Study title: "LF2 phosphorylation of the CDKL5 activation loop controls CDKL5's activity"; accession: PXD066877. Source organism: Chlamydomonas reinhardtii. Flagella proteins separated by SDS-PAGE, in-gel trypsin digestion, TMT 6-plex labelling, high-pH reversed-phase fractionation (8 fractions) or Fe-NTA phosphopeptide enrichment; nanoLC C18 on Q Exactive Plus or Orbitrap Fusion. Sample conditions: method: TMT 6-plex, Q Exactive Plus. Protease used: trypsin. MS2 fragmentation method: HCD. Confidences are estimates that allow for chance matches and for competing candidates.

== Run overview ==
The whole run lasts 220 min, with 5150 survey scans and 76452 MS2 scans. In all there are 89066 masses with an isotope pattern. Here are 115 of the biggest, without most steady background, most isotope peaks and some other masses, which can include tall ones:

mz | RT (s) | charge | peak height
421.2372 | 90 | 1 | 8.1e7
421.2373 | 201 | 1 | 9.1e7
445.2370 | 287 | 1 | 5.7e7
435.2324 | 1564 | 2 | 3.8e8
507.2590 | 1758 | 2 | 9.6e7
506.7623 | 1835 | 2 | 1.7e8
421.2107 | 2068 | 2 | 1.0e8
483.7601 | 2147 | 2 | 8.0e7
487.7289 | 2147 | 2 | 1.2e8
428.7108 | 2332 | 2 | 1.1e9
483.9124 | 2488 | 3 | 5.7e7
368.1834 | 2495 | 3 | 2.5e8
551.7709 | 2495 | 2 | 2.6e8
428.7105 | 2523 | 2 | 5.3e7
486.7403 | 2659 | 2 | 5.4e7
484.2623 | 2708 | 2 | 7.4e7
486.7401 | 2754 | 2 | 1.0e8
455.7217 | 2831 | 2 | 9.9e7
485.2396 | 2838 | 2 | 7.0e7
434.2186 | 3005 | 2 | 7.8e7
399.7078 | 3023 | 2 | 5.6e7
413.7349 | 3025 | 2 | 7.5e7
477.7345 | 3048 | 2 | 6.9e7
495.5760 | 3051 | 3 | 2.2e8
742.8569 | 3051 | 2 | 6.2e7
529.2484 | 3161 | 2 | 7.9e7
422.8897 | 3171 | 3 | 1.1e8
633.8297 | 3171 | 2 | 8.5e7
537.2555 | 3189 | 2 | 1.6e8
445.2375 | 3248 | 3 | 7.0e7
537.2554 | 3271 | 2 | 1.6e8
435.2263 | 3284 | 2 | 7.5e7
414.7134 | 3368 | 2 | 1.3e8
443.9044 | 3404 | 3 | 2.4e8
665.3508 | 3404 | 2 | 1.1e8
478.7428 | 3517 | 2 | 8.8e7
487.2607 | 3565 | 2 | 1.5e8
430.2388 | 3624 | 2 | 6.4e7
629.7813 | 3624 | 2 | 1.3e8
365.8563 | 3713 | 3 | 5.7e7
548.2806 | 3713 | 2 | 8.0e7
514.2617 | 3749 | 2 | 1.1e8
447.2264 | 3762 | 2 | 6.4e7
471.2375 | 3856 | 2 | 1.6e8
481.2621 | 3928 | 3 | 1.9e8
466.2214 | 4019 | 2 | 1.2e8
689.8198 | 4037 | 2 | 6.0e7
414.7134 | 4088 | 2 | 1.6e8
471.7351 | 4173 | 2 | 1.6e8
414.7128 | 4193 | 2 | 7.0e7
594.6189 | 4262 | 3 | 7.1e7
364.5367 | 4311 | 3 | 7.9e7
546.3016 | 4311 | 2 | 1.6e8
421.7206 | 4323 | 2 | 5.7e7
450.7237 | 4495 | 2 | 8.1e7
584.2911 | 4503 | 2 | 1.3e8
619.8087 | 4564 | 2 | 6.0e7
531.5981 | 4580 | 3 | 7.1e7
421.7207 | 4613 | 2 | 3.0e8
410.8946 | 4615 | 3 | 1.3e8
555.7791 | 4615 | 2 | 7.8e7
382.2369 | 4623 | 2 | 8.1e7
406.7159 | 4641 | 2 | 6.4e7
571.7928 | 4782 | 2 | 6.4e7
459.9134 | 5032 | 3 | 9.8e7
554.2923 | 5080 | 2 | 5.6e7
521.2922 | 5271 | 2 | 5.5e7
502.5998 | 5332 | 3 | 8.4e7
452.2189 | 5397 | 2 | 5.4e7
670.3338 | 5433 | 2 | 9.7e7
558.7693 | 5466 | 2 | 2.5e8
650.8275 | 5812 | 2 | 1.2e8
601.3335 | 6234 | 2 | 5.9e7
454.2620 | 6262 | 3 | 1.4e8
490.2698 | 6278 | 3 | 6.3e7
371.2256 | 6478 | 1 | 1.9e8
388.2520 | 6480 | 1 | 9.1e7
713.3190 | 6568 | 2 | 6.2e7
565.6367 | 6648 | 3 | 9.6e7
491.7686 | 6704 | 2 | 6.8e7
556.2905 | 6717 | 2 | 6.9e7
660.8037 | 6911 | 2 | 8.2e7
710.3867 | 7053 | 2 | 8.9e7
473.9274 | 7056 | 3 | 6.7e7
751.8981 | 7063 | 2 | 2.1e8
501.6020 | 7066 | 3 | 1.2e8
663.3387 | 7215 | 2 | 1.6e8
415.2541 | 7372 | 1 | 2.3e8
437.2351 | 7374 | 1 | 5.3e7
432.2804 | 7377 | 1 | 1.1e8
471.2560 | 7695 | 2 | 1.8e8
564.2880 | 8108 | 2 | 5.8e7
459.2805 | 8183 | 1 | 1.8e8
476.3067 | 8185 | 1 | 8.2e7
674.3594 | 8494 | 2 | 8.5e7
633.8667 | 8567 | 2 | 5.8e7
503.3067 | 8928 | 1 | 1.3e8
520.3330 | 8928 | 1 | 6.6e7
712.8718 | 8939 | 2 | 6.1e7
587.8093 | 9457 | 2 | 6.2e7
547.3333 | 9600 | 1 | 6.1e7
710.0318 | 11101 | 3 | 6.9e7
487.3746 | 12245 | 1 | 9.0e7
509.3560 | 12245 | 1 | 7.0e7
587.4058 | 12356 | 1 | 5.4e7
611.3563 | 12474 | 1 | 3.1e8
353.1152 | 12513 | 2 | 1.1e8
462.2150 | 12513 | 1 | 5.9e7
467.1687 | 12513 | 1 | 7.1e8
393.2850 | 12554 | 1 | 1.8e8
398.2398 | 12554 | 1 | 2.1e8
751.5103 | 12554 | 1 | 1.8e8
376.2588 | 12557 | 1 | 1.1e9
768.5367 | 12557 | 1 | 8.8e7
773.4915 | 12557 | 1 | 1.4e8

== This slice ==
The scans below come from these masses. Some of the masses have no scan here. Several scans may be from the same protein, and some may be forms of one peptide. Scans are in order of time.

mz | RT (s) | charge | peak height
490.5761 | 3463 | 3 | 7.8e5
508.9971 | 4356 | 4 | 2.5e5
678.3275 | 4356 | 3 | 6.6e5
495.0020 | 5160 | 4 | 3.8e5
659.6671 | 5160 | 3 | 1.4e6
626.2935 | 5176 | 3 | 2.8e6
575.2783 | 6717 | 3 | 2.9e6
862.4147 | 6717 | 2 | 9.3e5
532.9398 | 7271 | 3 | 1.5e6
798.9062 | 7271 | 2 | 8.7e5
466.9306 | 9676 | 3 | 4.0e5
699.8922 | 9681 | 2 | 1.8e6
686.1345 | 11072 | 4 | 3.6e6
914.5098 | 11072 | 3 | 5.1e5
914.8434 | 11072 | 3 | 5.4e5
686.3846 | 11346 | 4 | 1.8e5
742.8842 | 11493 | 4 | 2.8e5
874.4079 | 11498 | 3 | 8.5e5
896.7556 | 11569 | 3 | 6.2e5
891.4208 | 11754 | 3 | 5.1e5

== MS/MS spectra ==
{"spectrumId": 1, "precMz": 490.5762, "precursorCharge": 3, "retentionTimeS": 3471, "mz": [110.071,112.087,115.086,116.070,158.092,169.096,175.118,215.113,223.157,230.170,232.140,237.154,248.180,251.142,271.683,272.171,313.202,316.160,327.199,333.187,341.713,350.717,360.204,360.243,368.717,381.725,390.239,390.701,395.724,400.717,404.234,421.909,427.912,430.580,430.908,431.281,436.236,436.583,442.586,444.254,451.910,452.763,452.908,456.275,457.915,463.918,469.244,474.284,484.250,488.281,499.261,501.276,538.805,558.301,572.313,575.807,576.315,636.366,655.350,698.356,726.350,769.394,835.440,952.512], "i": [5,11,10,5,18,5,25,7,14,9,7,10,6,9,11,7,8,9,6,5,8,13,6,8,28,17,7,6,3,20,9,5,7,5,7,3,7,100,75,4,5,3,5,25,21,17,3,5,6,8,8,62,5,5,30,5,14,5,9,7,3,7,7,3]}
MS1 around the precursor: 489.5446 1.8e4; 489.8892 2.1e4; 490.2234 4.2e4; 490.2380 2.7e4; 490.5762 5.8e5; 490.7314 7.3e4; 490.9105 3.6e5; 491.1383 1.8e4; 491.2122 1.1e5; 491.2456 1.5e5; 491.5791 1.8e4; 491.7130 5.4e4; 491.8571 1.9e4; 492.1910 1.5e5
Explained peaks: 175.118 y1 | 232.140 y2 | 333.187 y3 | 501.276 y5 | 251.142 y5^2 | 572.313 y6 | 237.154 b2^2 | 158.092 y1-NH3 | 215.113 y2-NH3 | 316.160 y3-NH3 | 484.250 y5-NH3 | 655.350 y7-H3PO4 | 456.275 b2-NH3 | 400.717 b5-H3PO4^2 | 436.236 b6-H3PO4^2 | 457.915 p-H3PO4^3 | 469.244 p-CH4SO^3 | 112.087 immonium R-NH3 | 230.170 cleaved tag
Matches:
1) [+229.1629]-SRPM[+15.9949]T[+79.9663]APATGR (prob. 99%)

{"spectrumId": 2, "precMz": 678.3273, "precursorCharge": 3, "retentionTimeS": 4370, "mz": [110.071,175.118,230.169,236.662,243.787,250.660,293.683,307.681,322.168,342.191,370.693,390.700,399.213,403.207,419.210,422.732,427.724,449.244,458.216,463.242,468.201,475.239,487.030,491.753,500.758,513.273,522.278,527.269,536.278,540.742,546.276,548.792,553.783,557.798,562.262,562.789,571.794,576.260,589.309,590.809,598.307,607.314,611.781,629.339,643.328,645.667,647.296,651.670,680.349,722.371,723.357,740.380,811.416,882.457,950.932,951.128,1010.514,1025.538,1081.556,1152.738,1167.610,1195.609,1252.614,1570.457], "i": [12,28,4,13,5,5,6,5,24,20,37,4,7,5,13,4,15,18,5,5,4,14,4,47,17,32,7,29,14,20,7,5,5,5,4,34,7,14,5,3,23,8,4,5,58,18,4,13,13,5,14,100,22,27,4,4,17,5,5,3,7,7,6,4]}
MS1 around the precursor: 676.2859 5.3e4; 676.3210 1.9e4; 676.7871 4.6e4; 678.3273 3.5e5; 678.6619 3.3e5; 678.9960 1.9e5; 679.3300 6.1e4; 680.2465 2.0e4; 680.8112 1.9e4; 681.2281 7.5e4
Explained peaks: 175.118 y1 | 475.239 y3 | 546.276 y4 | 643.328 y5 | 322.168 y5^2 | 740.380 y6 | 370.693 y6^2 | 811.416 y7 | 882.457 y8 | 1010.514 y10 | 1081.556 y11 | 1252.614 y14 | 250.660 b2^2 | 307.681 b3^2 | 540.742 b9^2 | 576.260 b10^2 | 611.781 b11^2 | 647.296 b12^2 | 458.216 y3-NH3 | 723.357 y6-NH3 | 342.191 b4-H3PO4^2 | 399.213 b6-H3PO4^2 | 427.724 b7-H3PO4^2 | 468.201 b7-NH3^2 | 463.242 b8-H3PO4^2 | 491.753 b9-H3PO4^2 | 527.269 b10-H3PO4^2 | 562.789 b11-H3PO4^2 | 645.667 p-H3PO4^3 | 403.207 int PPAH | 110.071 immonium H | 230.169 cleaved tag
Matches:
1) [+229.1629]-RNNS[+79.9663]GGGAGAAAPPAHYR (prob. 99%)

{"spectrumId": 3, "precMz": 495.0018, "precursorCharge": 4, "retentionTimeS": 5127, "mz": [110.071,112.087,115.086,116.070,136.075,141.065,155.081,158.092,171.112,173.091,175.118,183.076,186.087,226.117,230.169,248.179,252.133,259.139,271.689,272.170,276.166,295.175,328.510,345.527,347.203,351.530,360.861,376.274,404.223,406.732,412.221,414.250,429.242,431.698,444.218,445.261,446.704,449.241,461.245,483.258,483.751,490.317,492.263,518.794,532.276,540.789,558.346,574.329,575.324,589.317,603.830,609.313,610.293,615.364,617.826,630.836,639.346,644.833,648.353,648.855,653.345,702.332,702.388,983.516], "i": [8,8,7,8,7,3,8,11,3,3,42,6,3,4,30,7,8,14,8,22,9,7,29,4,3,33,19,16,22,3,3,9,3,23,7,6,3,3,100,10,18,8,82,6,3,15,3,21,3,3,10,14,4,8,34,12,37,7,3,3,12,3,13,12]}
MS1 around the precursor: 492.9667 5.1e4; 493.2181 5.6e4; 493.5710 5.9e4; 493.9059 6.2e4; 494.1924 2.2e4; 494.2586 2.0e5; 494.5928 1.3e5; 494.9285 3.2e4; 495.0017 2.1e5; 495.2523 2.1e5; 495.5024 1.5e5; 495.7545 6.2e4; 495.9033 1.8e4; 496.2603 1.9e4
Explained peaks: 175.118 y1 | 276.166 y2 | 347.203 y3 | 404.223 y4 | 461.245 y5 | 574.329 y6 | 702.388 y8 | 271.689 b2^2 | 429.242 b5^2 | 702.332 b11^2 | 158.092 y1-NH3 | 259.139 y2-NH3 | 444.218 y5-NH3 | 483.258 y11-H3PO4^2 | 449.241 b6-NH3^2 | 983.516 b7-H3PO4 | 492.263 b7-H3PO4^2 | 540.789 b8-H3PO4^2 | 589.317 b9-H3PO4^2 | 617.826 b10-H3PO4^2 | 653.345 b11-H3PO4^2 | 155.081 int PG | 171.112 int LG | 173.091 int AT | 186.087 int GGA | 226.117 int PGA | 252.133 int PPG | 112.087 immonium R-NH3 | 230.169 cleaved tag
Matches:
1) [+229.1629]-RREGEGS[+79.9663]PPGALGGATR (prob. 99%)

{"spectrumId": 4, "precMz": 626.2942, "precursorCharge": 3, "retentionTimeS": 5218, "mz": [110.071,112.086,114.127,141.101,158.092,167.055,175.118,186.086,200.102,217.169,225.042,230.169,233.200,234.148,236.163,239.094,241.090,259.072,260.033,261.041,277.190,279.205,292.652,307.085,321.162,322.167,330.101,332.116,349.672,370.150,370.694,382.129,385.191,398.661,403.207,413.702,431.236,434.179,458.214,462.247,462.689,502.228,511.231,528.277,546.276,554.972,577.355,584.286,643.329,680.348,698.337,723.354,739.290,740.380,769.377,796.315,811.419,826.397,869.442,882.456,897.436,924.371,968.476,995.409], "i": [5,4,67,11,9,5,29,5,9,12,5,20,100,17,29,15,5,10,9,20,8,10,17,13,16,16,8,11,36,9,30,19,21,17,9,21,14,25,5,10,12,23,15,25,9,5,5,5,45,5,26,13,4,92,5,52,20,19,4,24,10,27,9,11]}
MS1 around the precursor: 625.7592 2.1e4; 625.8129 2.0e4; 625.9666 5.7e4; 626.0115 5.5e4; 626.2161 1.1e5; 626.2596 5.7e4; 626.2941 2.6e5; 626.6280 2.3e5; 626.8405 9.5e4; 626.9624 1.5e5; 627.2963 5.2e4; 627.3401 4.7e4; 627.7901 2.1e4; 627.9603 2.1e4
Against scan 2, this peptide measures about 156.10 Da lighter. Shared peaks include that scan's y1, y4, y5, y5^2, y6, y6^2, y7 and y8.
Explained peaks: 175.118 y1 | 546.276 y4 | 643.329 y5 | 322.167 y5^2 | 740.380 y6 | 370.694 y6^2 | 811.419 y7 | 882.456 y8 | 739.290 b5 | 796.315 b6 | 924.371 b8 | 995.409 b9 | 158.092 y1-NH3 | 458.214 y3-NH3 | 723.354 y6-NH3 | 698.337 b6-H3PO4 | 769.377 b7-H3PO4 | 826.397 b8-H3PO4 | 897.436 b9-H3PO4 | 968.476 b10-H3PO4 | 186.086 int GGA | 200.102 int AGA | 403.207 int PPAH | 110.071 immonium H | 112.086 immonium R-NH3 | 230.169 cleaved tag
Matches:
1) [+229.1629]-NNS[+79.9663]GGGAGAAAPPAHYR (prob. 99%)

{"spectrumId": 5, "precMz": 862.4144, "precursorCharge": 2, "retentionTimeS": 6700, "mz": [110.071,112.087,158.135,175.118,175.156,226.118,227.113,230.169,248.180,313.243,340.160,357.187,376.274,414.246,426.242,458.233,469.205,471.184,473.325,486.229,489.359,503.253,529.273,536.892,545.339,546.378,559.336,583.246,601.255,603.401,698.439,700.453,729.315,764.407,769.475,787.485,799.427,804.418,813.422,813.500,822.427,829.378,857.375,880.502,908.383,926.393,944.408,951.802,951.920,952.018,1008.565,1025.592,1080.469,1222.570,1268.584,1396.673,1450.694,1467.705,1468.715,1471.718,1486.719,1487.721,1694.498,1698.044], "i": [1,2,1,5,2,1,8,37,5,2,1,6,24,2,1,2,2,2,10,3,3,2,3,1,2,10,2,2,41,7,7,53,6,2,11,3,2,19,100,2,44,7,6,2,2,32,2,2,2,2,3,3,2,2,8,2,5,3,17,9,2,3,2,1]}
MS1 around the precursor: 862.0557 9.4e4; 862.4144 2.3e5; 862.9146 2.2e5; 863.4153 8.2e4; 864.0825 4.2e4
Explained peaks: 376.274 y1 | 489.359 y2 | 546.378 y3 | 603.401 y4 | 700.453 y5 | 357.187 b3 | 486.229 b4 | 601.255 b5 | 729.315 b6 | 857.375 b7 | 769.475 y6-H3PO4 | 1025.592 y8-H3PO4 | 340.160 b3-NH3 | 469.205 b4-NH3 | 583.246 b5-H2O | 926.393 b8-H3PO4 | 1080.469 b10-H3PO4 | 458.233 a4 | 829.378 a7 | 813.422 p-H3PO4^2 | 112.087 immonium R-NH3 | 230.169 cleaved tag
Matches:
1) [+42.0106]-ASREDQQS[+79.9663]PGGLK[+229.1629] (prob. 99%)

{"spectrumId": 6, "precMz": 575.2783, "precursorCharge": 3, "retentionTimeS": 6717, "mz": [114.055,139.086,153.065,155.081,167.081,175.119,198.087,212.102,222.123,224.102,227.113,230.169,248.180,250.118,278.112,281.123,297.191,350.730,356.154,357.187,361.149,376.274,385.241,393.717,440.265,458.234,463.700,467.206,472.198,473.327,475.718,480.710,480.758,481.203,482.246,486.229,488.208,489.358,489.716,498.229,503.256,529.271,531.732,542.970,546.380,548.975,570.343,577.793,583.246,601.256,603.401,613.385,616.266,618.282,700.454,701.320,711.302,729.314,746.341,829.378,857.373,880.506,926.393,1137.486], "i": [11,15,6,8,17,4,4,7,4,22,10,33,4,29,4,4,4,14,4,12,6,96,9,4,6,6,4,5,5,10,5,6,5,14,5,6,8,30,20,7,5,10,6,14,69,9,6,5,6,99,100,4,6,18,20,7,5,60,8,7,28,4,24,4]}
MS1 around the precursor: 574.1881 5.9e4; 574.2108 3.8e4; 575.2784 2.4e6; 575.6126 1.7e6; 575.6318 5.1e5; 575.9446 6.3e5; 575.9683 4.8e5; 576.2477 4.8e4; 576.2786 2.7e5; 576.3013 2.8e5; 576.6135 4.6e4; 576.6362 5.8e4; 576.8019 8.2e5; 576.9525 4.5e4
The same neutral mass as scan 5, at another charge and at about the same time. Shared peaks include that scan's b5, b6, b7, y1, y2, y3, y4 and y5.
Explained peaks: 376.274 y1 | 489.358 y2 | 546.380 y3 | 603.401 y4 | 700.454 y5 | 350.730 y5^2 | 114.055 b1 | 357.187 b3 | 486.229 b4 | 601.256 b5 | 729.314 b6 | 857.373 b7 | 385.241 y6-H3PO4^2 | 583.246 b5-H2O | 711.302 b6-H2O | 356.154 b6-H2O^2 | 926.393 b8-H3PO4 | 463.700 b8-H3PO4^2 | 1137.486 b11-H3PO4 | 458.234 a4 | 701.320 a6 | 829.378 a7 | 155.081 int PG | 212.102 int PGG | 488.208 int SRED | 230.169 cleaved tag
Matches:
1) [+42.0106]-ASREDQQS[+79.9663]PGGLK[+229.1629] (prob. 99%)

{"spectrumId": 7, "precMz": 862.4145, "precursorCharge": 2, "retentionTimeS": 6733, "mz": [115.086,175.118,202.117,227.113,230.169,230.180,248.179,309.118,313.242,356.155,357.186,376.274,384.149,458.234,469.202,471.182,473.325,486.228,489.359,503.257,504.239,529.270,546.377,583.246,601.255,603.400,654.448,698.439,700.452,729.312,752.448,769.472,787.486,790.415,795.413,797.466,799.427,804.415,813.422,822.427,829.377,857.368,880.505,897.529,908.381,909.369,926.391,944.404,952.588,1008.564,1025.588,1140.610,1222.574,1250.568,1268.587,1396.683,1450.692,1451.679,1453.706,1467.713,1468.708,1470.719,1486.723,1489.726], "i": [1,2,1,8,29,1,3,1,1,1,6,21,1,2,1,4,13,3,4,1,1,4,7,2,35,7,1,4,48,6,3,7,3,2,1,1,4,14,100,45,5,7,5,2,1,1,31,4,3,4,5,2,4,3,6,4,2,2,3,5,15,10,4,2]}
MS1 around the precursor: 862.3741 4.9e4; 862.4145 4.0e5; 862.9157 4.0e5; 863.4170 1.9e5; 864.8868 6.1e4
The same precursor as scan 5. Shared peaks include scan 5's b5, b6, b7, y1, y2, y3, y4 and y5.
Explained peaks: 376.274 y1 | 489.359 y2 | 546.377 y3 | 603.400 y4 | 700.452 y5 | 357.186 b3 | 486.228 b4 | 601.255 b5 | 729.312 b6 | 857.368 b7 | 769.472 y6-H3PO4 | 897.529 y7-H3PO4 | 1025.588 y8-H3PO4 | 1140.610 y9-H3PO4 | 469.202 b4-NH3 | 583.246 b5-H2O | 356.155 b6-H2O^2 | 926.391 b8-H3PO4 | 1250.568 b12-H3PO4 | 458.234 a4 | 829.377 a7 | 813.422 p-H3PO4^2 | 230.169 cleaved tag
Matches:
1) [+42.0106]-ASREDQQS[+79.9663]PGGLK[+229.1629] (prob. 99%)

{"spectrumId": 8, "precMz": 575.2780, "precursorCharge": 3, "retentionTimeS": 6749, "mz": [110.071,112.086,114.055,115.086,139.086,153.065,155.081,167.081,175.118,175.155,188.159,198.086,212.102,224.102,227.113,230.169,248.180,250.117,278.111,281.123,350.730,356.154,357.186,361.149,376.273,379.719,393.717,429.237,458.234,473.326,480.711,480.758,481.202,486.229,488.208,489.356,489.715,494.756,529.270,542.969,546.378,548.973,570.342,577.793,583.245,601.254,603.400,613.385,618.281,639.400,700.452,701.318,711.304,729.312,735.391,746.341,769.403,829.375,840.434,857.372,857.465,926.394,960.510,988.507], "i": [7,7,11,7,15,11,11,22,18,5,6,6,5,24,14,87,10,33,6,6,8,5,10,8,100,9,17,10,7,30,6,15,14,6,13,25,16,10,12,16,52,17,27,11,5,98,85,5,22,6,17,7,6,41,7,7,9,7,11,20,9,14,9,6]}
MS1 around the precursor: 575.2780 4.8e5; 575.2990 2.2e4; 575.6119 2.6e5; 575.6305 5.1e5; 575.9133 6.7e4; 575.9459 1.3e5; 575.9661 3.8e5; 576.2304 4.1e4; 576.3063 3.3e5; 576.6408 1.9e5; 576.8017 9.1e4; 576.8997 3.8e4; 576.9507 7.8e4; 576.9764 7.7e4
The same precursor as scan 6. Recurring here: that scan's b6, b7, y1, y2, y3, y4, y5 and y5^2.
Explained peaks: 376.273 y1 | 489.356 y2 | 546.378 y3 | 603.400 y4 | 700.452 y5 | 350.730 y5^2 | 114.055 b1 | 357.186 b3 | 486.229 b4 | 601.254 b5 | 729.312 b6 | 857.372 b7 | 583.245 b5-H2O | 711.304 b6-H2O | 356.154 b6-H2O^2 | 926.394 b8-H3PO4 | 458.234 a4 | 701.318 a6 | 829.375 a7 | 155.081 int PG | 212.102 int PGG | 488.208 int SRED | 112.086 immonium R-NH3 | 230.169 cleaved tag
Matches:
1) [+42.0106]-ASREDQQS[+79.9663]PGGLK[+229.1629] (prob. 99%)

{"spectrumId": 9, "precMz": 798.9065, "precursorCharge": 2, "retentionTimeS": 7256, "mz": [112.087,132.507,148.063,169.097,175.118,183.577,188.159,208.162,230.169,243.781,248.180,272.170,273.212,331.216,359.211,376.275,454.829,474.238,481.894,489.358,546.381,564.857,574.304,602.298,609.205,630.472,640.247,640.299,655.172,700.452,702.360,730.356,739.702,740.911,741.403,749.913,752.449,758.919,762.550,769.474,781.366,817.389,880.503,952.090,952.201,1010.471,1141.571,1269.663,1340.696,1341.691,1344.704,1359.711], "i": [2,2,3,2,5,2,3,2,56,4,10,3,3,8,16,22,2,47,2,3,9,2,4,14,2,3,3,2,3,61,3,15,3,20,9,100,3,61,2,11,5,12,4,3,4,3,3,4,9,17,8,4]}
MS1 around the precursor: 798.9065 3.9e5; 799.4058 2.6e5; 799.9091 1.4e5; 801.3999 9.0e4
Against scan 8, this peptide measures about 127.01 Da lighter. Recurring here: that scan's y1, y2, y3 and y5. Shifted by that mass: scan 8's b4 to 359.211 (b1 here), b5 to 474.238 (b2 here), b6 to 602.298 (b3 here), b7 to 730.356 (b4 here).
Explained peaks: 376.275 y1 | 489.358 y2 | 546.381 y3 | 700.452 y5 | 359.211 b1 | 474.238 b2 | 602.298 b3 | 730.356 b4 | 769.474 y6-H3PO4 | 1010.471 b8-H3PO4 | 331.216 a1 | 574.304 a3 | 702.360 a4 | 749.913 p-H3PO4^2 | 230.169 cleaved tag
Matches:
1) [+229.1629]-EDQQS[+79.9663]PGGLK[+229.1629] (prob. 99%)

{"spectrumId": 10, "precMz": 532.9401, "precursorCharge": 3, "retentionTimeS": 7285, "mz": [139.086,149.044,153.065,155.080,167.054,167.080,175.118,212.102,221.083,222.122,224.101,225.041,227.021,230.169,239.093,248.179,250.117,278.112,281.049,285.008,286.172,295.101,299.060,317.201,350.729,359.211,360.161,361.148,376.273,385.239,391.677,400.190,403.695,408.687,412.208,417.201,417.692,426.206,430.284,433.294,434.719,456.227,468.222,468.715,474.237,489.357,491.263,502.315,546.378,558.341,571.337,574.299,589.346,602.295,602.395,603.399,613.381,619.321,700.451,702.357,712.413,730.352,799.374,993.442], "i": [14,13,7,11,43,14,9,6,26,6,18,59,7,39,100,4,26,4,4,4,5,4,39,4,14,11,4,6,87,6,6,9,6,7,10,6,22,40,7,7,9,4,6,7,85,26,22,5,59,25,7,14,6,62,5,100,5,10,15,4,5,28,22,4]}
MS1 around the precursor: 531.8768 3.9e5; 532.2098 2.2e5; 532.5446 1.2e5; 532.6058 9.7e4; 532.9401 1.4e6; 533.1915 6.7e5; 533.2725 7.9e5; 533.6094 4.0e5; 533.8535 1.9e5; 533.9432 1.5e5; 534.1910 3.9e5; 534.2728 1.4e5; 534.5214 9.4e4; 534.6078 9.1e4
The same neutral mass as scan 9, in a different charge state and at about the same time. Recurring here: scan 9's b1, b2, b3, b4, y1, y2, y3 and y5.
Explained peaks: 376.273 y1 | 489.357 y2 | 546.378 y3 | 603.399 y4 | 700.451 y5 | 350.729 y5^2 | 359.211 b1 | 474.237 b2 | 602.295 b3 | 730.352 b4 | 385.239 y6-H3PO4^2 | 456.227 b2-H2O | 799.374 b5-H3PO4 | 574.299 a3 | 702.357 a4 | 155.080 int PG | 212.102 int PGG | 230.169 cleaved tag
Matches:
1) [+229.1629]-EDQQS[+79.9663]PGGLK[+229.1629] (prob. 99%)

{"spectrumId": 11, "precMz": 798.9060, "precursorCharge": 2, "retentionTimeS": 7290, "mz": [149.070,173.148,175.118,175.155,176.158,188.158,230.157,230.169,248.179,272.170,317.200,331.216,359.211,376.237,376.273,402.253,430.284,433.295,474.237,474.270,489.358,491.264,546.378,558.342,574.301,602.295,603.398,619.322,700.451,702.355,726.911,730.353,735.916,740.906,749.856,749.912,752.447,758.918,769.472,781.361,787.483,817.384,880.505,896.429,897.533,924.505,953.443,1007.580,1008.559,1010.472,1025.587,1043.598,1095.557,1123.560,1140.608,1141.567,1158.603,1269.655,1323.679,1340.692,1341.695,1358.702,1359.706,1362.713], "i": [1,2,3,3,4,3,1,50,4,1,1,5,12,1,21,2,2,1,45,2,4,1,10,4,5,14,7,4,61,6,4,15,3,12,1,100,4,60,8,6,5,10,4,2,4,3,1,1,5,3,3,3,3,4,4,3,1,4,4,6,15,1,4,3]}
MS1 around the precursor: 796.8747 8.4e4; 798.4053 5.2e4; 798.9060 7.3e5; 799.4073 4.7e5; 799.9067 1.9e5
The same precursor as scan 9. Recurring here: scan 9's b1, b2, b3, b4, y1, y2, y3 and y5.
Explained peaks: 376.273 y1 | 489.358 y2 | 546.378 y3 | 603.398 y4 | 700.451 y5 | 1123.560 y8 | 359.211 b1 | 474.237 b2 | 602.295 b3 | 730.353 b4 | 769.472 y6-H3PO4 | 897.533 y7-H3PO4 | 1025.587 y8-H3PO4 | 1140.608 y9-H3PO4 | 896.429 b6-H3PO4 | 953.443 b7-H3PO4 | 1010.472 b8-H3PO4 | 331.216 a1 | 574.301 a3 | 702.355 a4 | 749.912 p-H3PO4^2 | 230.169 cleaved tag
Matches:
1) [+229.1629]-EDQQS[+79.9663]PGGLK[+229.1629] (prob. 99%)

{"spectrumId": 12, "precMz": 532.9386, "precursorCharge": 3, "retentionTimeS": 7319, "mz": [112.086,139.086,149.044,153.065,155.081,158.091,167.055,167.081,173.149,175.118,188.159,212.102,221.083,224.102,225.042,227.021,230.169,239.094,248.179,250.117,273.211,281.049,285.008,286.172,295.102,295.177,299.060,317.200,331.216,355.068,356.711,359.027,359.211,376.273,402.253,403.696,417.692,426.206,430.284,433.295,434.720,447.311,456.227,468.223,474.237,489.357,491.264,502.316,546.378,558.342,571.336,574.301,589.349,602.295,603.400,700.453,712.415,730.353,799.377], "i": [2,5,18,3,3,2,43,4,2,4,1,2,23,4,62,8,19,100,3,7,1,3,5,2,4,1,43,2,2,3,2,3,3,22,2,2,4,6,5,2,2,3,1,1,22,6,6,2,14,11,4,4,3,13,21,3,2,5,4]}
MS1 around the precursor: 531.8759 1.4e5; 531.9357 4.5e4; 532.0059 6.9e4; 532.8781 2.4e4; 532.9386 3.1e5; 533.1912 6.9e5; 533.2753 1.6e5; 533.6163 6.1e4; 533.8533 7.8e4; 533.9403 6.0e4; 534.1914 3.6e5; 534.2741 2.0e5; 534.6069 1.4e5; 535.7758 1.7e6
Same neutral mass as scan 11, at another charge and at about the same time. Recurring here: that scan's b2, b3, b4, y1, y2, y3, y4 and y5.
Explained peaks: 376.273 y1 | 489.357 y2 | 546.378 y3 | 603.400 y4 | 700.453 y5 | 359.211 b1 | 474.237 b2 | 602.295 b3 | 730.353 b4 | 456.227 b2-H2O | 799.377 b5-H3PO4 | 331.216 a1 | 574.301 a3 | 212.102 int PGG | 230.169 cleaved tag
Matches:
1) [+229.1629]-EDQQS[+79.9663]PGGLK[+229.1629] (prob. 99%)

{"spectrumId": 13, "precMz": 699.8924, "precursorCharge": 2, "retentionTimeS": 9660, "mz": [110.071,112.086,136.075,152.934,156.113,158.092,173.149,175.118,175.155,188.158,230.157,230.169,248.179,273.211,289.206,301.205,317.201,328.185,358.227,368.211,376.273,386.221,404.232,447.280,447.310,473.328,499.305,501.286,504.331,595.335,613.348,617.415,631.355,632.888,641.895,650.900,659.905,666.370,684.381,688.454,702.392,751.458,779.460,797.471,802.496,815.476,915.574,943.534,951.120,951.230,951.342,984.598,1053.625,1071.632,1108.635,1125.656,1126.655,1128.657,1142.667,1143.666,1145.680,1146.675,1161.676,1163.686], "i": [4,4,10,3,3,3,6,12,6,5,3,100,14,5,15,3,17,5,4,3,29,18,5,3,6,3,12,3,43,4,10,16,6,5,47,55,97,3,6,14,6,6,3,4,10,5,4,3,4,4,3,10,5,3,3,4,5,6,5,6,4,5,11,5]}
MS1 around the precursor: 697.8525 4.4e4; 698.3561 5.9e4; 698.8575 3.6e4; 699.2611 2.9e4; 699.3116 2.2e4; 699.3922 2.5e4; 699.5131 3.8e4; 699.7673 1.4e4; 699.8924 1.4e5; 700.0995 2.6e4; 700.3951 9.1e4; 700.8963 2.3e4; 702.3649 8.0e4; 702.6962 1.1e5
Explained peaks: 376.273 y1 | 447.310 y2 | 504.331 y3 | 617.415 y4 | 688.454 y5 | 802.496 y6 | 915.574 y7 | 317.201 b1 | 984.598 y8-H3PO4 | 386.221 b2-H3PO4 | 499.305 b3-H3PO4 | 613.348 b4-H3PO4 | 684.381 b5-H3PO4 | 797.471 b6-H3PO4 | 289.206 a1 | 650.900 p-H3PO4^2 | 230.169 cleaved tag
Matches:
1) [+229.1629]-SS[+79.9663]LNALGAK[+229.1629] (prob. 99%)

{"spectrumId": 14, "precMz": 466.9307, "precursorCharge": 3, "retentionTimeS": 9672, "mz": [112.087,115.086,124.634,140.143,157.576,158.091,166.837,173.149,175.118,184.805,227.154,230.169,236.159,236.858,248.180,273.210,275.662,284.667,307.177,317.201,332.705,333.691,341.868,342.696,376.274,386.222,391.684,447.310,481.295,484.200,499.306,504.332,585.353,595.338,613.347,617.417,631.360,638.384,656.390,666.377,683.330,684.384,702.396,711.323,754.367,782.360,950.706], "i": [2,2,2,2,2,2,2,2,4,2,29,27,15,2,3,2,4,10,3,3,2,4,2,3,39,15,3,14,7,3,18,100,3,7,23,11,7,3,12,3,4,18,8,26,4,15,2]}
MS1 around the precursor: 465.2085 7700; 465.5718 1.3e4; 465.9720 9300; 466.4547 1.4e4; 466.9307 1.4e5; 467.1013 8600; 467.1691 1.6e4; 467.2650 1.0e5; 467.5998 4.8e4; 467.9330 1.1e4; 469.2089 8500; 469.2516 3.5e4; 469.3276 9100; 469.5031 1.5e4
The same neutral mass as scan 13, at another charge and at about the same time. Recurring here: that scan's b1, y1, y2, y3 and y4.
Explained peaks: 376.274 y1 | 447.310 y2 | 504.332 y3 | 617.417 y4 | 317.201 b1 | 484.200 b2 | 711.323 b4 | 782.360 b5 | 386.222 b2-H3PO4 | 499.306 b3-H3PO4 | 613.347 b4-H3PO4 | 684.384 b5-H3PO4 | 683.330 a4 | 754.367 a5 | 230.169 cleaved tag
Matches:
1) [+229.1629]-SS[+79.9663]LNALGAK[+229.1629] (prob. 98%)

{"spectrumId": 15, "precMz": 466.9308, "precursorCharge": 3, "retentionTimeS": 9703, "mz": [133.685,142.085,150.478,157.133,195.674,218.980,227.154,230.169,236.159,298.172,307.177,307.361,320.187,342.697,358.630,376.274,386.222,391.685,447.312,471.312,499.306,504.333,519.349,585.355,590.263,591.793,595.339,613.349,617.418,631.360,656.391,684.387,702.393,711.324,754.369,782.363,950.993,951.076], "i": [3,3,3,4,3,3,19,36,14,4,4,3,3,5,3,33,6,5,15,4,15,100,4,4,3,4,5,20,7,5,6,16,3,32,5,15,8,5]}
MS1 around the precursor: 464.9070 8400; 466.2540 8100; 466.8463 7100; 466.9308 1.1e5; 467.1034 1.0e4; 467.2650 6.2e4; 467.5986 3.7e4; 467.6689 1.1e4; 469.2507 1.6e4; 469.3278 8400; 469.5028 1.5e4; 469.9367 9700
Same precursor as scan 14. The peaks in common include that scan's b4, b5, y1, y2, y3 and y4.
Explained peaks: 376.274 y1 | 447.312 y2 | 504.333 y3 | 617.418 y4 | 711.324 b4 | 782.363 b5 | 386.222 b2-H3PO4 | 499.306 b3-H3PO4 | 613.349 b4-H3PO4 | 684.387 b5-H3PO4 | 754.369 a5 | 230.169 cleaved tag
Matches:
1) [+229.1629]-SS[+79.9663]LNALGAK[+229.1629] (prob. 80%)
2) [+229.1629]-S[+79.9663]SLNALGAK[+229.1629] (prob. 20%)
Positional isomers that this scan does not fully resolve.

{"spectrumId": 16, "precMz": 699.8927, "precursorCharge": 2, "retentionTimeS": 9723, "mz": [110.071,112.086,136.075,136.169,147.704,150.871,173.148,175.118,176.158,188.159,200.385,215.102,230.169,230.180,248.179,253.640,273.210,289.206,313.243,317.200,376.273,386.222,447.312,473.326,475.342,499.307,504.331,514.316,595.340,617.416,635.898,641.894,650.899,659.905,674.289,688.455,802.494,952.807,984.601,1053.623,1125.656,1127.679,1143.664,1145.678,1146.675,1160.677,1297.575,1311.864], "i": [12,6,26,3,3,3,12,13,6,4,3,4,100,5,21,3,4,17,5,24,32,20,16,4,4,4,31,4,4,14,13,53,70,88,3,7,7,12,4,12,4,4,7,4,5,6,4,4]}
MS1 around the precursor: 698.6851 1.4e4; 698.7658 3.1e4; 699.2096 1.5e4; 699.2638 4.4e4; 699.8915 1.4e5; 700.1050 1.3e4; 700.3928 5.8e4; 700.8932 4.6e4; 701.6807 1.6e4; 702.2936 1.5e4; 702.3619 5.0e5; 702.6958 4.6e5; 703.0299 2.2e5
The same neutral mass as scan 14, at another charge. Shared peaks include scan 14's b1, y1, y2, y3 and y4.
Explained peaks: 376.273 y1 | 447.312 y2 | 504.331 y3 | 617.416 y4 | 688.455 y5 | 802.494 y6 | 317.200 b1 | 984.601 y8-H3PO4 | 386.222 b2-H3PO4 | 499.307 b3-H3PO4 | 289.206 a1 | 650.899 p-H3PO4^2 | 230.169 cleaved tag
Matches:
1) [+229.1629]-SS[+79.9663]LNALGAK[+229.1629] (prob. 98%)

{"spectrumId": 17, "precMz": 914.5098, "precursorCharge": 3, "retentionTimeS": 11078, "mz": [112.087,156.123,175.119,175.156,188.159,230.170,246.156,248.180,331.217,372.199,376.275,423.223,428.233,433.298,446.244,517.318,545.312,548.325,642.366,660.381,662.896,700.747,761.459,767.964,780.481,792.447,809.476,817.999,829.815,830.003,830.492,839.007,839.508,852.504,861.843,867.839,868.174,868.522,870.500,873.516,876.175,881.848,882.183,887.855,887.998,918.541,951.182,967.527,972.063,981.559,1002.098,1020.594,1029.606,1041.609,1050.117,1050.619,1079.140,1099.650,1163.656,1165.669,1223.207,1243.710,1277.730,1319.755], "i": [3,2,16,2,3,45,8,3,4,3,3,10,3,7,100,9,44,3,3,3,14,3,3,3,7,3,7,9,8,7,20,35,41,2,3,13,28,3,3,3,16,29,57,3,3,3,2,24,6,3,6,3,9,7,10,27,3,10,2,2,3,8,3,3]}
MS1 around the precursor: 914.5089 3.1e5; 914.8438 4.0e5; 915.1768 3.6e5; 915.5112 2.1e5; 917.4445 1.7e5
Explained peaks: 175.119 y1 | 246.156 y2 | 887.998 y14^2 | 331.217 b1 | 446.244 b2 | 545.312 b3 | 642.366 b4 | 852.504 b6 | 967.527 b7 | 662.896 b8^2 | 767.964 b10^2 | 372.199 y4-H3PO4 | 809.476 y8-H3PO4 | 981.559 y10-H3PO4 | 1319.755 y13-H3PO4 | 660.381 y13-H3PO4^2 | 839.007 y14-H3PO4^2 | 1099.650 y19-H3PO4^2 | 428.233 b2-H2O | 873.516 b12-H2O^2 | 1050.117 b16-NH3^2 | 517.318 a3 | 881.848 p-H3PO4^3 | 423.223 int PPLD | 780.481 int PPLDK[+229.1629] | 112.087 immonium R-NH3 | 230.170 cleaved tag | 839.508 y14-H3PO4^2 M+1 | 882.183 p-H3PO4^3 M+1
Matches:
1) [+229.1629]-TDVPPLDK[+229.1629]PLQTAPALRGS[+79.9663]AR (prob. 95%)

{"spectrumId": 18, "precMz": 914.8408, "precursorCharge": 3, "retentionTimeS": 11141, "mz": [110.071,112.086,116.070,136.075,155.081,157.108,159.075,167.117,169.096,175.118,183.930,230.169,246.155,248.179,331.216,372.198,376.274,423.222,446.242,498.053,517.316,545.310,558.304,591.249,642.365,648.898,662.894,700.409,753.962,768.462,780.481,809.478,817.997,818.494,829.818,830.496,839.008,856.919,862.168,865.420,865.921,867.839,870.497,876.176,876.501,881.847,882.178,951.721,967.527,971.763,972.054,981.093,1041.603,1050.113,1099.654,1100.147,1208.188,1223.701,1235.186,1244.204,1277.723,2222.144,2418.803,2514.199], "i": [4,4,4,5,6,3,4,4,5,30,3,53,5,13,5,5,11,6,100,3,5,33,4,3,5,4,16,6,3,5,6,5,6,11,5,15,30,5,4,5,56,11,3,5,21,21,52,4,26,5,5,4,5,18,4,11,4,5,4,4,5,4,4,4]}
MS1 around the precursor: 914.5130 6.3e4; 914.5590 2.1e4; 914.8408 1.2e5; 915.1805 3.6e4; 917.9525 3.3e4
Explained peaks: 175.118 y1 | 246.155 y2 | 331.216 b1 | 446.242 b2 | 545.310 b3 | 642.365 b4 | 967.527 b7 | 662.894 b8^2 | 157.108 y1-H2O | 372.198 y4-H3PO4 | 809.478 y8-H3PO4 | 839.008 y14-H3PO4^2 | 1099.654 y19-H3PO4^2 | 1050.113 b16-NH3^2 | 517.316 a3 | 881.847 p-H3PO4^3 | 169.096 int AP | 423.222 int PPLD | 780.481 int PPLDK[+229.1629] | 112.086 immonium R-NH3 | 230.169 cleaved tag | 882.178 p-H3PO4^3 M+1 | 1100.147 y19-H3PO4^2 M+1
Matches:
1) [+229.1629]-TDVPPLDK[+229.1629]PLQTAPALRGS[+79.9663]AR via the M+1 peak (prob. 95%)

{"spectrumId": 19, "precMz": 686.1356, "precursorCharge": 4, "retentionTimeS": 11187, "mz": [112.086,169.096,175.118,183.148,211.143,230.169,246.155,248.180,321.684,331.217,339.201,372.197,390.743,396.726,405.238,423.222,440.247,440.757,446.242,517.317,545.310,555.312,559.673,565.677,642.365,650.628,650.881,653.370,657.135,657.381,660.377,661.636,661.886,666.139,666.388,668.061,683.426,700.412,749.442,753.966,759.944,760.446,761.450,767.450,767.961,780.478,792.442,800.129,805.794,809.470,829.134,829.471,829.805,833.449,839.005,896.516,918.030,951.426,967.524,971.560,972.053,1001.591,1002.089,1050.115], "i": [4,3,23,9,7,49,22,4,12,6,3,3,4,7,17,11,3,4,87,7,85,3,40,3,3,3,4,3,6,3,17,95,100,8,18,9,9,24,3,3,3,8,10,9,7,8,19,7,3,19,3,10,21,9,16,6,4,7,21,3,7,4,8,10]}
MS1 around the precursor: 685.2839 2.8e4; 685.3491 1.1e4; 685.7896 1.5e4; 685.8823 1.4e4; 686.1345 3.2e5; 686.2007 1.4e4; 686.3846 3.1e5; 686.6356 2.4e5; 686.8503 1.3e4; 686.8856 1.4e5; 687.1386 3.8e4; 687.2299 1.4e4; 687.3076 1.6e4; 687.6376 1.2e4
Same neutral mass as scan 17, in a different charge state, but 2 min later. The peaks in common include that scan's b1, b2, b3, b4, b7, b10^2, y1 and y2.
Explained peaks: 175.118 y1 | 246.155 y2 | 331.217 b1 | 446.242 b2 | 545.310 b3 | 642.365 b4 | 967.524 b7 | 767.961 b10^2 | 918.030 b13^2 | 372.197 y4-H3PO4 | 809.470 y8-H3PO4 | 405.238 y8-H3PO4^2 | 440.757 y9-H3PO4^2 | 555.312 y11-H3PO4^2 | 660.377 y13-H3PO4^2 | 839.005 y14-H3PO4^2 | 896.516 y15-H3PO4^2 | 1001.591 y17-H3PO4^2 | 1050.115 b16-NH3^2 | 517.317 a3 | 661.636 p-H3PO4^4 | 169.096 int AP | 183.148 int PL-CO | 211.143 int PL | 339.201 int PLQ | 423.222 int PPLD | 440.247 int PLQT | 683.426 int PLDK[+229.1629] | 780.478 int PPLDK[+229.1629] | 112.086 immonium R-NH3 | 230.169 cleaved tag | 661.886 p-H3PO4^4 M+1 | 1002.089 y17-H3PO4^2 M+1
Matches:
1) [+229.1629]-TDVPPLDK[+229.1629]PLQTAPALRGS[+79.9663]AR (prob. 99%)

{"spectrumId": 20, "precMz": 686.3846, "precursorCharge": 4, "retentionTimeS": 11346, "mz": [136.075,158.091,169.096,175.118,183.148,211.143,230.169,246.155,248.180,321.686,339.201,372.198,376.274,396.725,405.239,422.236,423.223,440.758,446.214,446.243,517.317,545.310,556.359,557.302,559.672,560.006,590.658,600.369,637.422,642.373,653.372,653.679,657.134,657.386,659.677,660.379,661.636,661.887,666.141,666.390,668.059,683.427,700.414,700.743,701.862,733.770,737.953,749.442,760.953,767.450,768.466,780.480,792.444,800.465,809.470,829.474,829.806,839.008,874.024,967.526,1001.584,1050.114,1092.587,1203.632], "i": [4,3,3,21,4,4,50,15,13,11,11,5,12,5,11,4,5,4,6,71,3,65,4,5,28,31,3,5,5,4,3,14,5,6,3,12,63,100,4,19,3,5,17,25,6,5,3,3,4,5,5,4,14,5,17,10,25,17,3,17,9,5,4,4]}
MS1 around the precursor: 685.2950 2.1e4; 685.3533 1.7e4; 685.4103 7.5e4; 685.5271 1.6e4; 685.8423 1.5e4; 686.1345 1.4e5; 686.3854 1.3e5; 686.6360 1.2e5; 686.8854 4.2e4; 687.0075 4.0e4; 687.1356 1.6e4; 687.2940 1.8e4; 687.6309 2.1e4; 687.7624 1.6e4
Explained peaks: 175.118 y1 | 246.155 y2 | 446.243 b2 | 545.310 b3 | 967.526 b7 | 158.091 y1-NH3 | 372.198 y4-H3PO4 | 809.470 y8-H3PO4 | 405.239 y8-H3PO4^2 | 440.758 y9-H3PO4^2 | 660.379 y13-H3PO4^2 | 839.008 y14-H3PO4^2 | 1001.584 y17-H3PO4^2 | 1050.114 b16-NH3^2 | 517.317 a3 | 661.636 p-H3PO4^4 | 339.201 int PLQ | 423.223 int PPLD | 683.427 int PLDK[+229.1629] | 780.480 int PPLDK[+229.1629] | 230.169 cleaved tag | 661.887 p-H3PO4^4 M+1
Matches:
1) [+229.1629]-TDVPPLDK[+229.1629]PLQTAPALRGS[+79.9663]AR via the M+1 peak (prob. 98%)

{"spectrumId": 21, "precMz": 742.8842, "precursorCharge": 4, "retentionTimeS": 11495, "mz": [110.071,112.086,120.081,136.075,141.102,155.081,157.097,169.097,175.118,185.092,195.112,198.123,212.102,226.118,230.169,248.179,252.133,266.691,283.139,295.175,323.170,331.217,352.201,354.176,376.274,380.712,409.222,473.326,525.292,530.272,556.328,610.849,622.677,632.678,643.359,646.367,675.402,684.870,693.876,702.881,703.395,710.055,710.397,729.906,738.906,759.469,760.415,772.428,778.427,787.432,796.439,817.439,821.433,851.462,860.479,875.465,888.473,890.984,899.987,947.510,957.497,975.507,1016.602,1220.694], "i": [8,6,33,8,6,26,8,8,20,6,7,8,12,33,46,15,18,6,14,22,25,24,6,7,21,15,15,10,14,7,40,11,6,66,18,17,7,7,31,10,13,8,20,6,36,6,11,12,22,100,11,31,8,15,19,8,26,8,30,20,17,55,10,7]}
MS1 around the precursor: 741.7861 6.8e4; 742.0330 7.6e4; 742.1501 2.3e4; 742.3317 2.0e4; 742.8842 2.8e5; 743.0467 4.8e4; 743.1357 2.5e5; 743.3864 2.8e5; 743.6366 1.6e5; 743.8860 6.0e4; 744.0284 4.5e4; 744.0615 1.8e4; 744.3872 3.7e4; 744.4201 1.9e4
Explained peaks: 175.118 y1 | 266.691 y2^2 | 331.217 b1 | 556.328 b3 | 703.395 b4 | 760.415 b5 | 817.439 b6 | 888.473 b7 | 975.507 b8 | 759.469 y5-H3PO4 | 1016.602 y8-H3PO4 | 1220.694 y10-H3PO4 | 610.849 y10-H3PO4^2 | 646.367 y11-H3PO4^2 | 710.397 y13-H3PO4^2 | 738.906 y14-H3PO4^2 | 787.432 y15-H3PO4^2 | 851.462 y17-H3PO4^2 | 899.987 y18-H3PO4^2 | 957.497 b8-H2O | 675.402 a4 | 860.479 a7 | 947.510 a8 | 141.102 int AP-CO | 155.081 int PG | 157.097 int SP-CO | 169.097 int AP | 185.092 int SP | 195.112 int PP | 198.123 int PQ-CO | 212.102 int PGG | 226.118 int PQ | 252.133 int PPG | 283.139 int GAPG | 323.170 int PPGA | 354.176 int PGGAA | 112.086 immonium R-NH3 | 120.081 immonium F | 230.169 cleaved tag
Matches:
1) [+229.1629]-TPQFGGASPPGAPGGAAGFSGLAS[+79.9663]SK[+229.1629]R (prob. 45%)
2) [+229.1629]-TPQFGGASPPGAPGGAAGFSGLASS[+79.9663]K[+229.1629]R (prob. 45%)
3) [+229.1629]-TPQFGGASPPGAPGGAAGFS[+79.9663]GLASSK[+229.1629]R (prob. 10%)
Positional isomers that this scan does not fully resolve.

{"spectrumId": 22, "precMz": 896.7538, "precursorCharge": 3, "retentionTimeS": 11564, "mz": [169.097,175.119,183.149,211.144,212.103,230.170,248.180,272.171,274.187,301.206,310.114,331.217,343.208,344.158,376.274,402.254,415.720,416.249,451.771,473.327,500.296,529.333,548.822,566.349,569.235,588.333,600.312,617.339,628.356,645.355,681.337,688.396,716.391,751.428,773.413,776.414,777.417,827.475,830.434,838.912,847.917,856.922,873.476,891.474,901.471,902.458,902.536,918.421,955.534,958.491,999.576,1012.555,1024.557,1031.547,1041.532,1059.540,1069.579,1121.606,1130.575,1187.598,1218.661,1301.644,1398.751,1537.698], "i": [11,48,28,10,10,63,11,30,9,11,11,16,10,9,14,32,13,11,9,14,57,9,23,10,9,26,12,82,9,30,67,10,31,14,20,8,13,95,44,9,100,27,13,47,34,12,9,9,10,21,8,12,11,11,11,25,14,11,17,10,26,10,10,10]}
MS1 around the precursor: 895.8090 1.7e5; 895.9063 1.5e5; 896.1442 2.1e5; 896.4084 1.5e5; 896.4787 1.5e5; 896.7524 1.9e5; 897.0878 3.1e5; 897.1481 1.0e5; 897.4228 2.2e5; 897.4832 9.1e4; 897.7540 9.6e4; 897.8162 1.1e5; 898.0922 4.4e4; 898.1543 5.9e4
Explained peaks: 175.119 y1 | 274.187 y2 | 681.337 y5 | 891.474 y7 | 331.217 b1 | 402.254 b2 | 588.333 b3 | 645.355 b4 | 716.391 b5 | 773.413 b6 | 830.434 b7 | 901.471 b8 | 958.491 b9 | 1059.540 b10 | 1130.575 b11 | 1187.598 b12 | 1301.644 b13 | 617.339 y5-CH4SO | 827.475 y7-CH4SO | 955.534 y9-CH4SO | 1012.555 y10-CH4SO | 1069.579 y11-CH4SO | 1041.532 b10-H2O | 688.396 a5 | 873.476 a8 | 1031.547 a10 | 344.158 int TAGN | 230.170 cleaved tag
Matches:
1) [+229.1629]-TAWGAGGAGTAGNSS[+79.9663]GGGAPLPYM[+15.9949]VR (prob. 60%)
2) [+229.1629]-TAWGAGGAGTAGNS[+79.9663]SGGGAPLPYM[+15.9949]VR (prob. 35%)
Positional isomers that this scan does not fully resolve.

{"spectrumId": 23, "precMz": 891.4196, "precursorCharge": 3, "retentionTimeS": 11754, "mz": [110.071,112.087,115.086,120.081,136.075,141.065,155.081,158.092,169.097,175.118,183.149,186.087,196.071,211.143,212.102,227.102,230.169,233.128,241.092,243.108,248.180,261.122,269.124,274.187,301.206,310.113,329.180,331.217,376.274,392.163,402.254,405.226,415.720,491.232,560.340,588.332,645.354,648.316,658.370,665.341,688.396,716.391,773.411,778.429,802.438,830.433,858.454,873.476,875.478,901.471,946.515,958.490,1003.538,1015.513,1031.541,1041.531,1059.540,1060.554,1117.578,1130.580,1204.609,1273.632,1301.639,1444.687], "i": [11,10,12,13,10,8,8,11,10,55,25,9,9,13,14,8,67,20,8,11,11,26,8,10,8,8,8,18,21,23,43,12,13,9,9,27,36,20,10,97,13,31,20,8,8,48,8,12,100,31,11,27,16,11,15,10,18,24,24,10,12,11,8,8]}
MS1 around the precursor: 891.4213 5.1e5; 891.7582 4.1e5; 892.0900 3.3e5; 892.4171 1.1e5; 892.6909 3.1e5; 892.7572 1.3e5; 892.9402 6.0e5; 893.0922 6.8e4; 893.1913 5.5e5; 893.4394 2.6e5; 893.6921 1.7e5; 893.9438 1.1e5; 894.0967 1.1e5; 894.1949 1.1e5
Explained peaks: 175.118 y1 | 274.187 y2 | 405.226 y3 | 665.341 y5 | 778.429 y6 | 875.478 y7 | 946.515 y8 | 1003.538 y9 | 1060.554 y10 | 1117.578 y11 | 1204.609 y12 | 331.217 b1 | 402.254 b2 | 588.332 b3 | 645.354 b4 | 716.391 b5 | 773.411 b6 | 830.433 b7 | 901.471 b8 | 958.490 b9 | 1059.540 b10 | 1130.580 b11 | 1301.639 b13 | 158.092 y1-NH3 | 648.316 y5-NH3 | 858.454 y7-NH3 | 1273.632 y13-H3PO4 | 1444.687 y15-H3PO4 | 1041.531 b10-H2O | 560.340 a3 | 688.396 a5 | 802.438 a7 | 873.476 a8 | 1031.541 a10 | 169.097 int AP | 183.149 int PL-CO | 186.087 int GAG | 211.143 int PL | 233.128 int PY-CO | 243.108 int AGN | 261.122 int PY | 392.163 int PYM | 491.232 int PYMV | 112.087 immonium R-NH3 | 136.075 immonium Y | 230.169 cleaved tag
Matches:
1) [+229.1629]-TAWGAGGAGTAGNS[+79.9663]SGGGAPLPYMVR (prob. 90%)
2) [+229.1629]-TAWGAGGAGTAGNSS[+79.9663]GGGAPLPYMVR (prob. 10%)
Positional isomers that this scan does not fully resolve.

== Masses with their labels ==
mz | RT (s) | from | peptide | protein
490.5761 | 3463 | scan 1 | [+229.1629]-SRPM[+15.9949]T[+79.9663]APATGR | Uncharacterized protein (A0A2K3E5B7)
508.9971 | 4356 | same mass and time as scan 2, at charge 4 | [+229.1629]-RNNS[+79.9663]GGGAGAAAPPAHYR | Uncharacterized protein (A0A2K3E5B7)
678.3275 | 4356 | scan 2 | [+229.1629]-RNNS[+79.9663]GGGAGAAAPPAHYR | Uncharacterized protein (A0A2K3E5B7)
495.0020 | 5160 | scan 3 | [+229.1629]-RREGEGS[+79.9663]PPGALGGATR | AAA+ ATPase domain-containing protein (A0A2K3CYE9)
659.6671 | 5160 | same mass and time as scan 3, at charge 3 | [+229.1629]-RREGEGS[+79.9663]PPGALGGATR | AAA+ ATPase domain-containing protein (A0A2K3CYE9)
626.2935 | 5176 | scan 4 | [+229.1629]-NNS[+79.9663]GGGAGAAAPPAHYR | Uncharacterized protein (A0A2K3E5B7)
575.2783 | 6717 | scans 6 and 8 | [+42.0106]-ASREDQQS[+79.9663]PGGLK[+229.1629] | AAA+ ATPase domain-containing protein (A0A2K3CYE9)
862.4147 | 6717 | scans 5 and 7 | [+42.0106]-ASREDQQS[+79.9663]PGGLK[+229.1629] | AAA+ ATPase domain-containing protein (A0A2K3CYE9)
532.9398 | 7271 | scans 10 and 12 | [+229.1629]-EDQQS[+79.9663]PGGLK[+229.1629] | AAA+ ATPase domain-containing protein (A0A2K3CYE9)
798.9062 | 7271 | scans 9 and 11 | [+229.1629]-EDQQS[+79.9663]PGGLK[+229.1629] | AAA+ ATPase domain-containing protein (A0A2K3CYE9)
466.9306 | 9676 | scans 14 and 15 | [+229.1629]-SS[+79.9663]LNALGAK[+229.1629] | AAA+ ATPase domain-containing protein (A0A2K3CYE9)
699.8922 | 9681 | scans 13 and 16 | [+229.1629]-SS[+79.9663]LNALGAK[+229.1629] | AAA+ ATPase domain-containing protein (A0A2K3CYE9)
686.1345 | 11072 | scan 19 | [+229.1629]-TDVPPLDK[+229.1629]PLQTAPALRGS[+79.9663]AR | AAA+ ATPase domain-containing protein (A0A2K3CYE9)
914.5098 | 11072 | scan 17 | [+229.1629]-TDVPPLDK[+229.1629]PLQTAPALRGS[+79.9663]AR | AAA+ ATPase domain-containing protein (A0A2K3CYE9)
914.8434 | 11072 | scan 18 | [+229.1629]-TDVPPLDK[+229.1629]PLQTAPALRGS[+79.9663]AR via the M+1 peak | AAA+ ATPase domain-containing protein (A0A2K3CYE9)
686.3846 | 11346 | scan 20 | [+229.1629]-TDVPPLDK[+229.1629]PLQTAPALRGS[+79.9663]AR via the M+1 peak | AAA+ ATPase domain-containing protein (A0A2K3CYE9)
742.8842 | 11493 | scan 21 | [+229.1629]-TPQFGGASPPGAPGGAAGFSGLAS[+79.9663]SK[+229.1629]R (site uncertain) | Uncharacterized protein (A0A2K3E5B7)
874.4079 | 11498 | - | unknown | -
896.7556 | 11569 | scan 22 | [+229.1629]-TAWGAGGAGTAGNSS[+79.9663]GGGAPLPYM[+15.9949]VR (site uncertain) | Uncharacterized protein (A0A2K3E5B7)
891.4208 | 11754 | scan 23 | [+229.1629]-TAWGAGGAGTAGNS[+79.9663]SGGGAPLPYMVR (site uncertain) | Uncharacterized protein (A0A2K3E5B7)

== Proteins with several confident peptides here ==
- Scans 1, 2, 4, 21, 22 and 23: 5 peptides of Uncharacterized protein (CHLRE_01g009850v5, A0A2K3E5B7). These scans cover residues 747-757 and 1087-1156 of its 1216 residues.
- Scans 3, 5, 6, 7, 8, 9, 10, 11, 12, 13, 14, 15, 16, 17, 18, 19 and 20: 5 peptides of AAA+ ATPase domain-containing protein (CHLRE_14g627576v5, A0A2K3CYE9). These scans cover residues 2-14, 68-76 and 93-130 of its 4191 residues.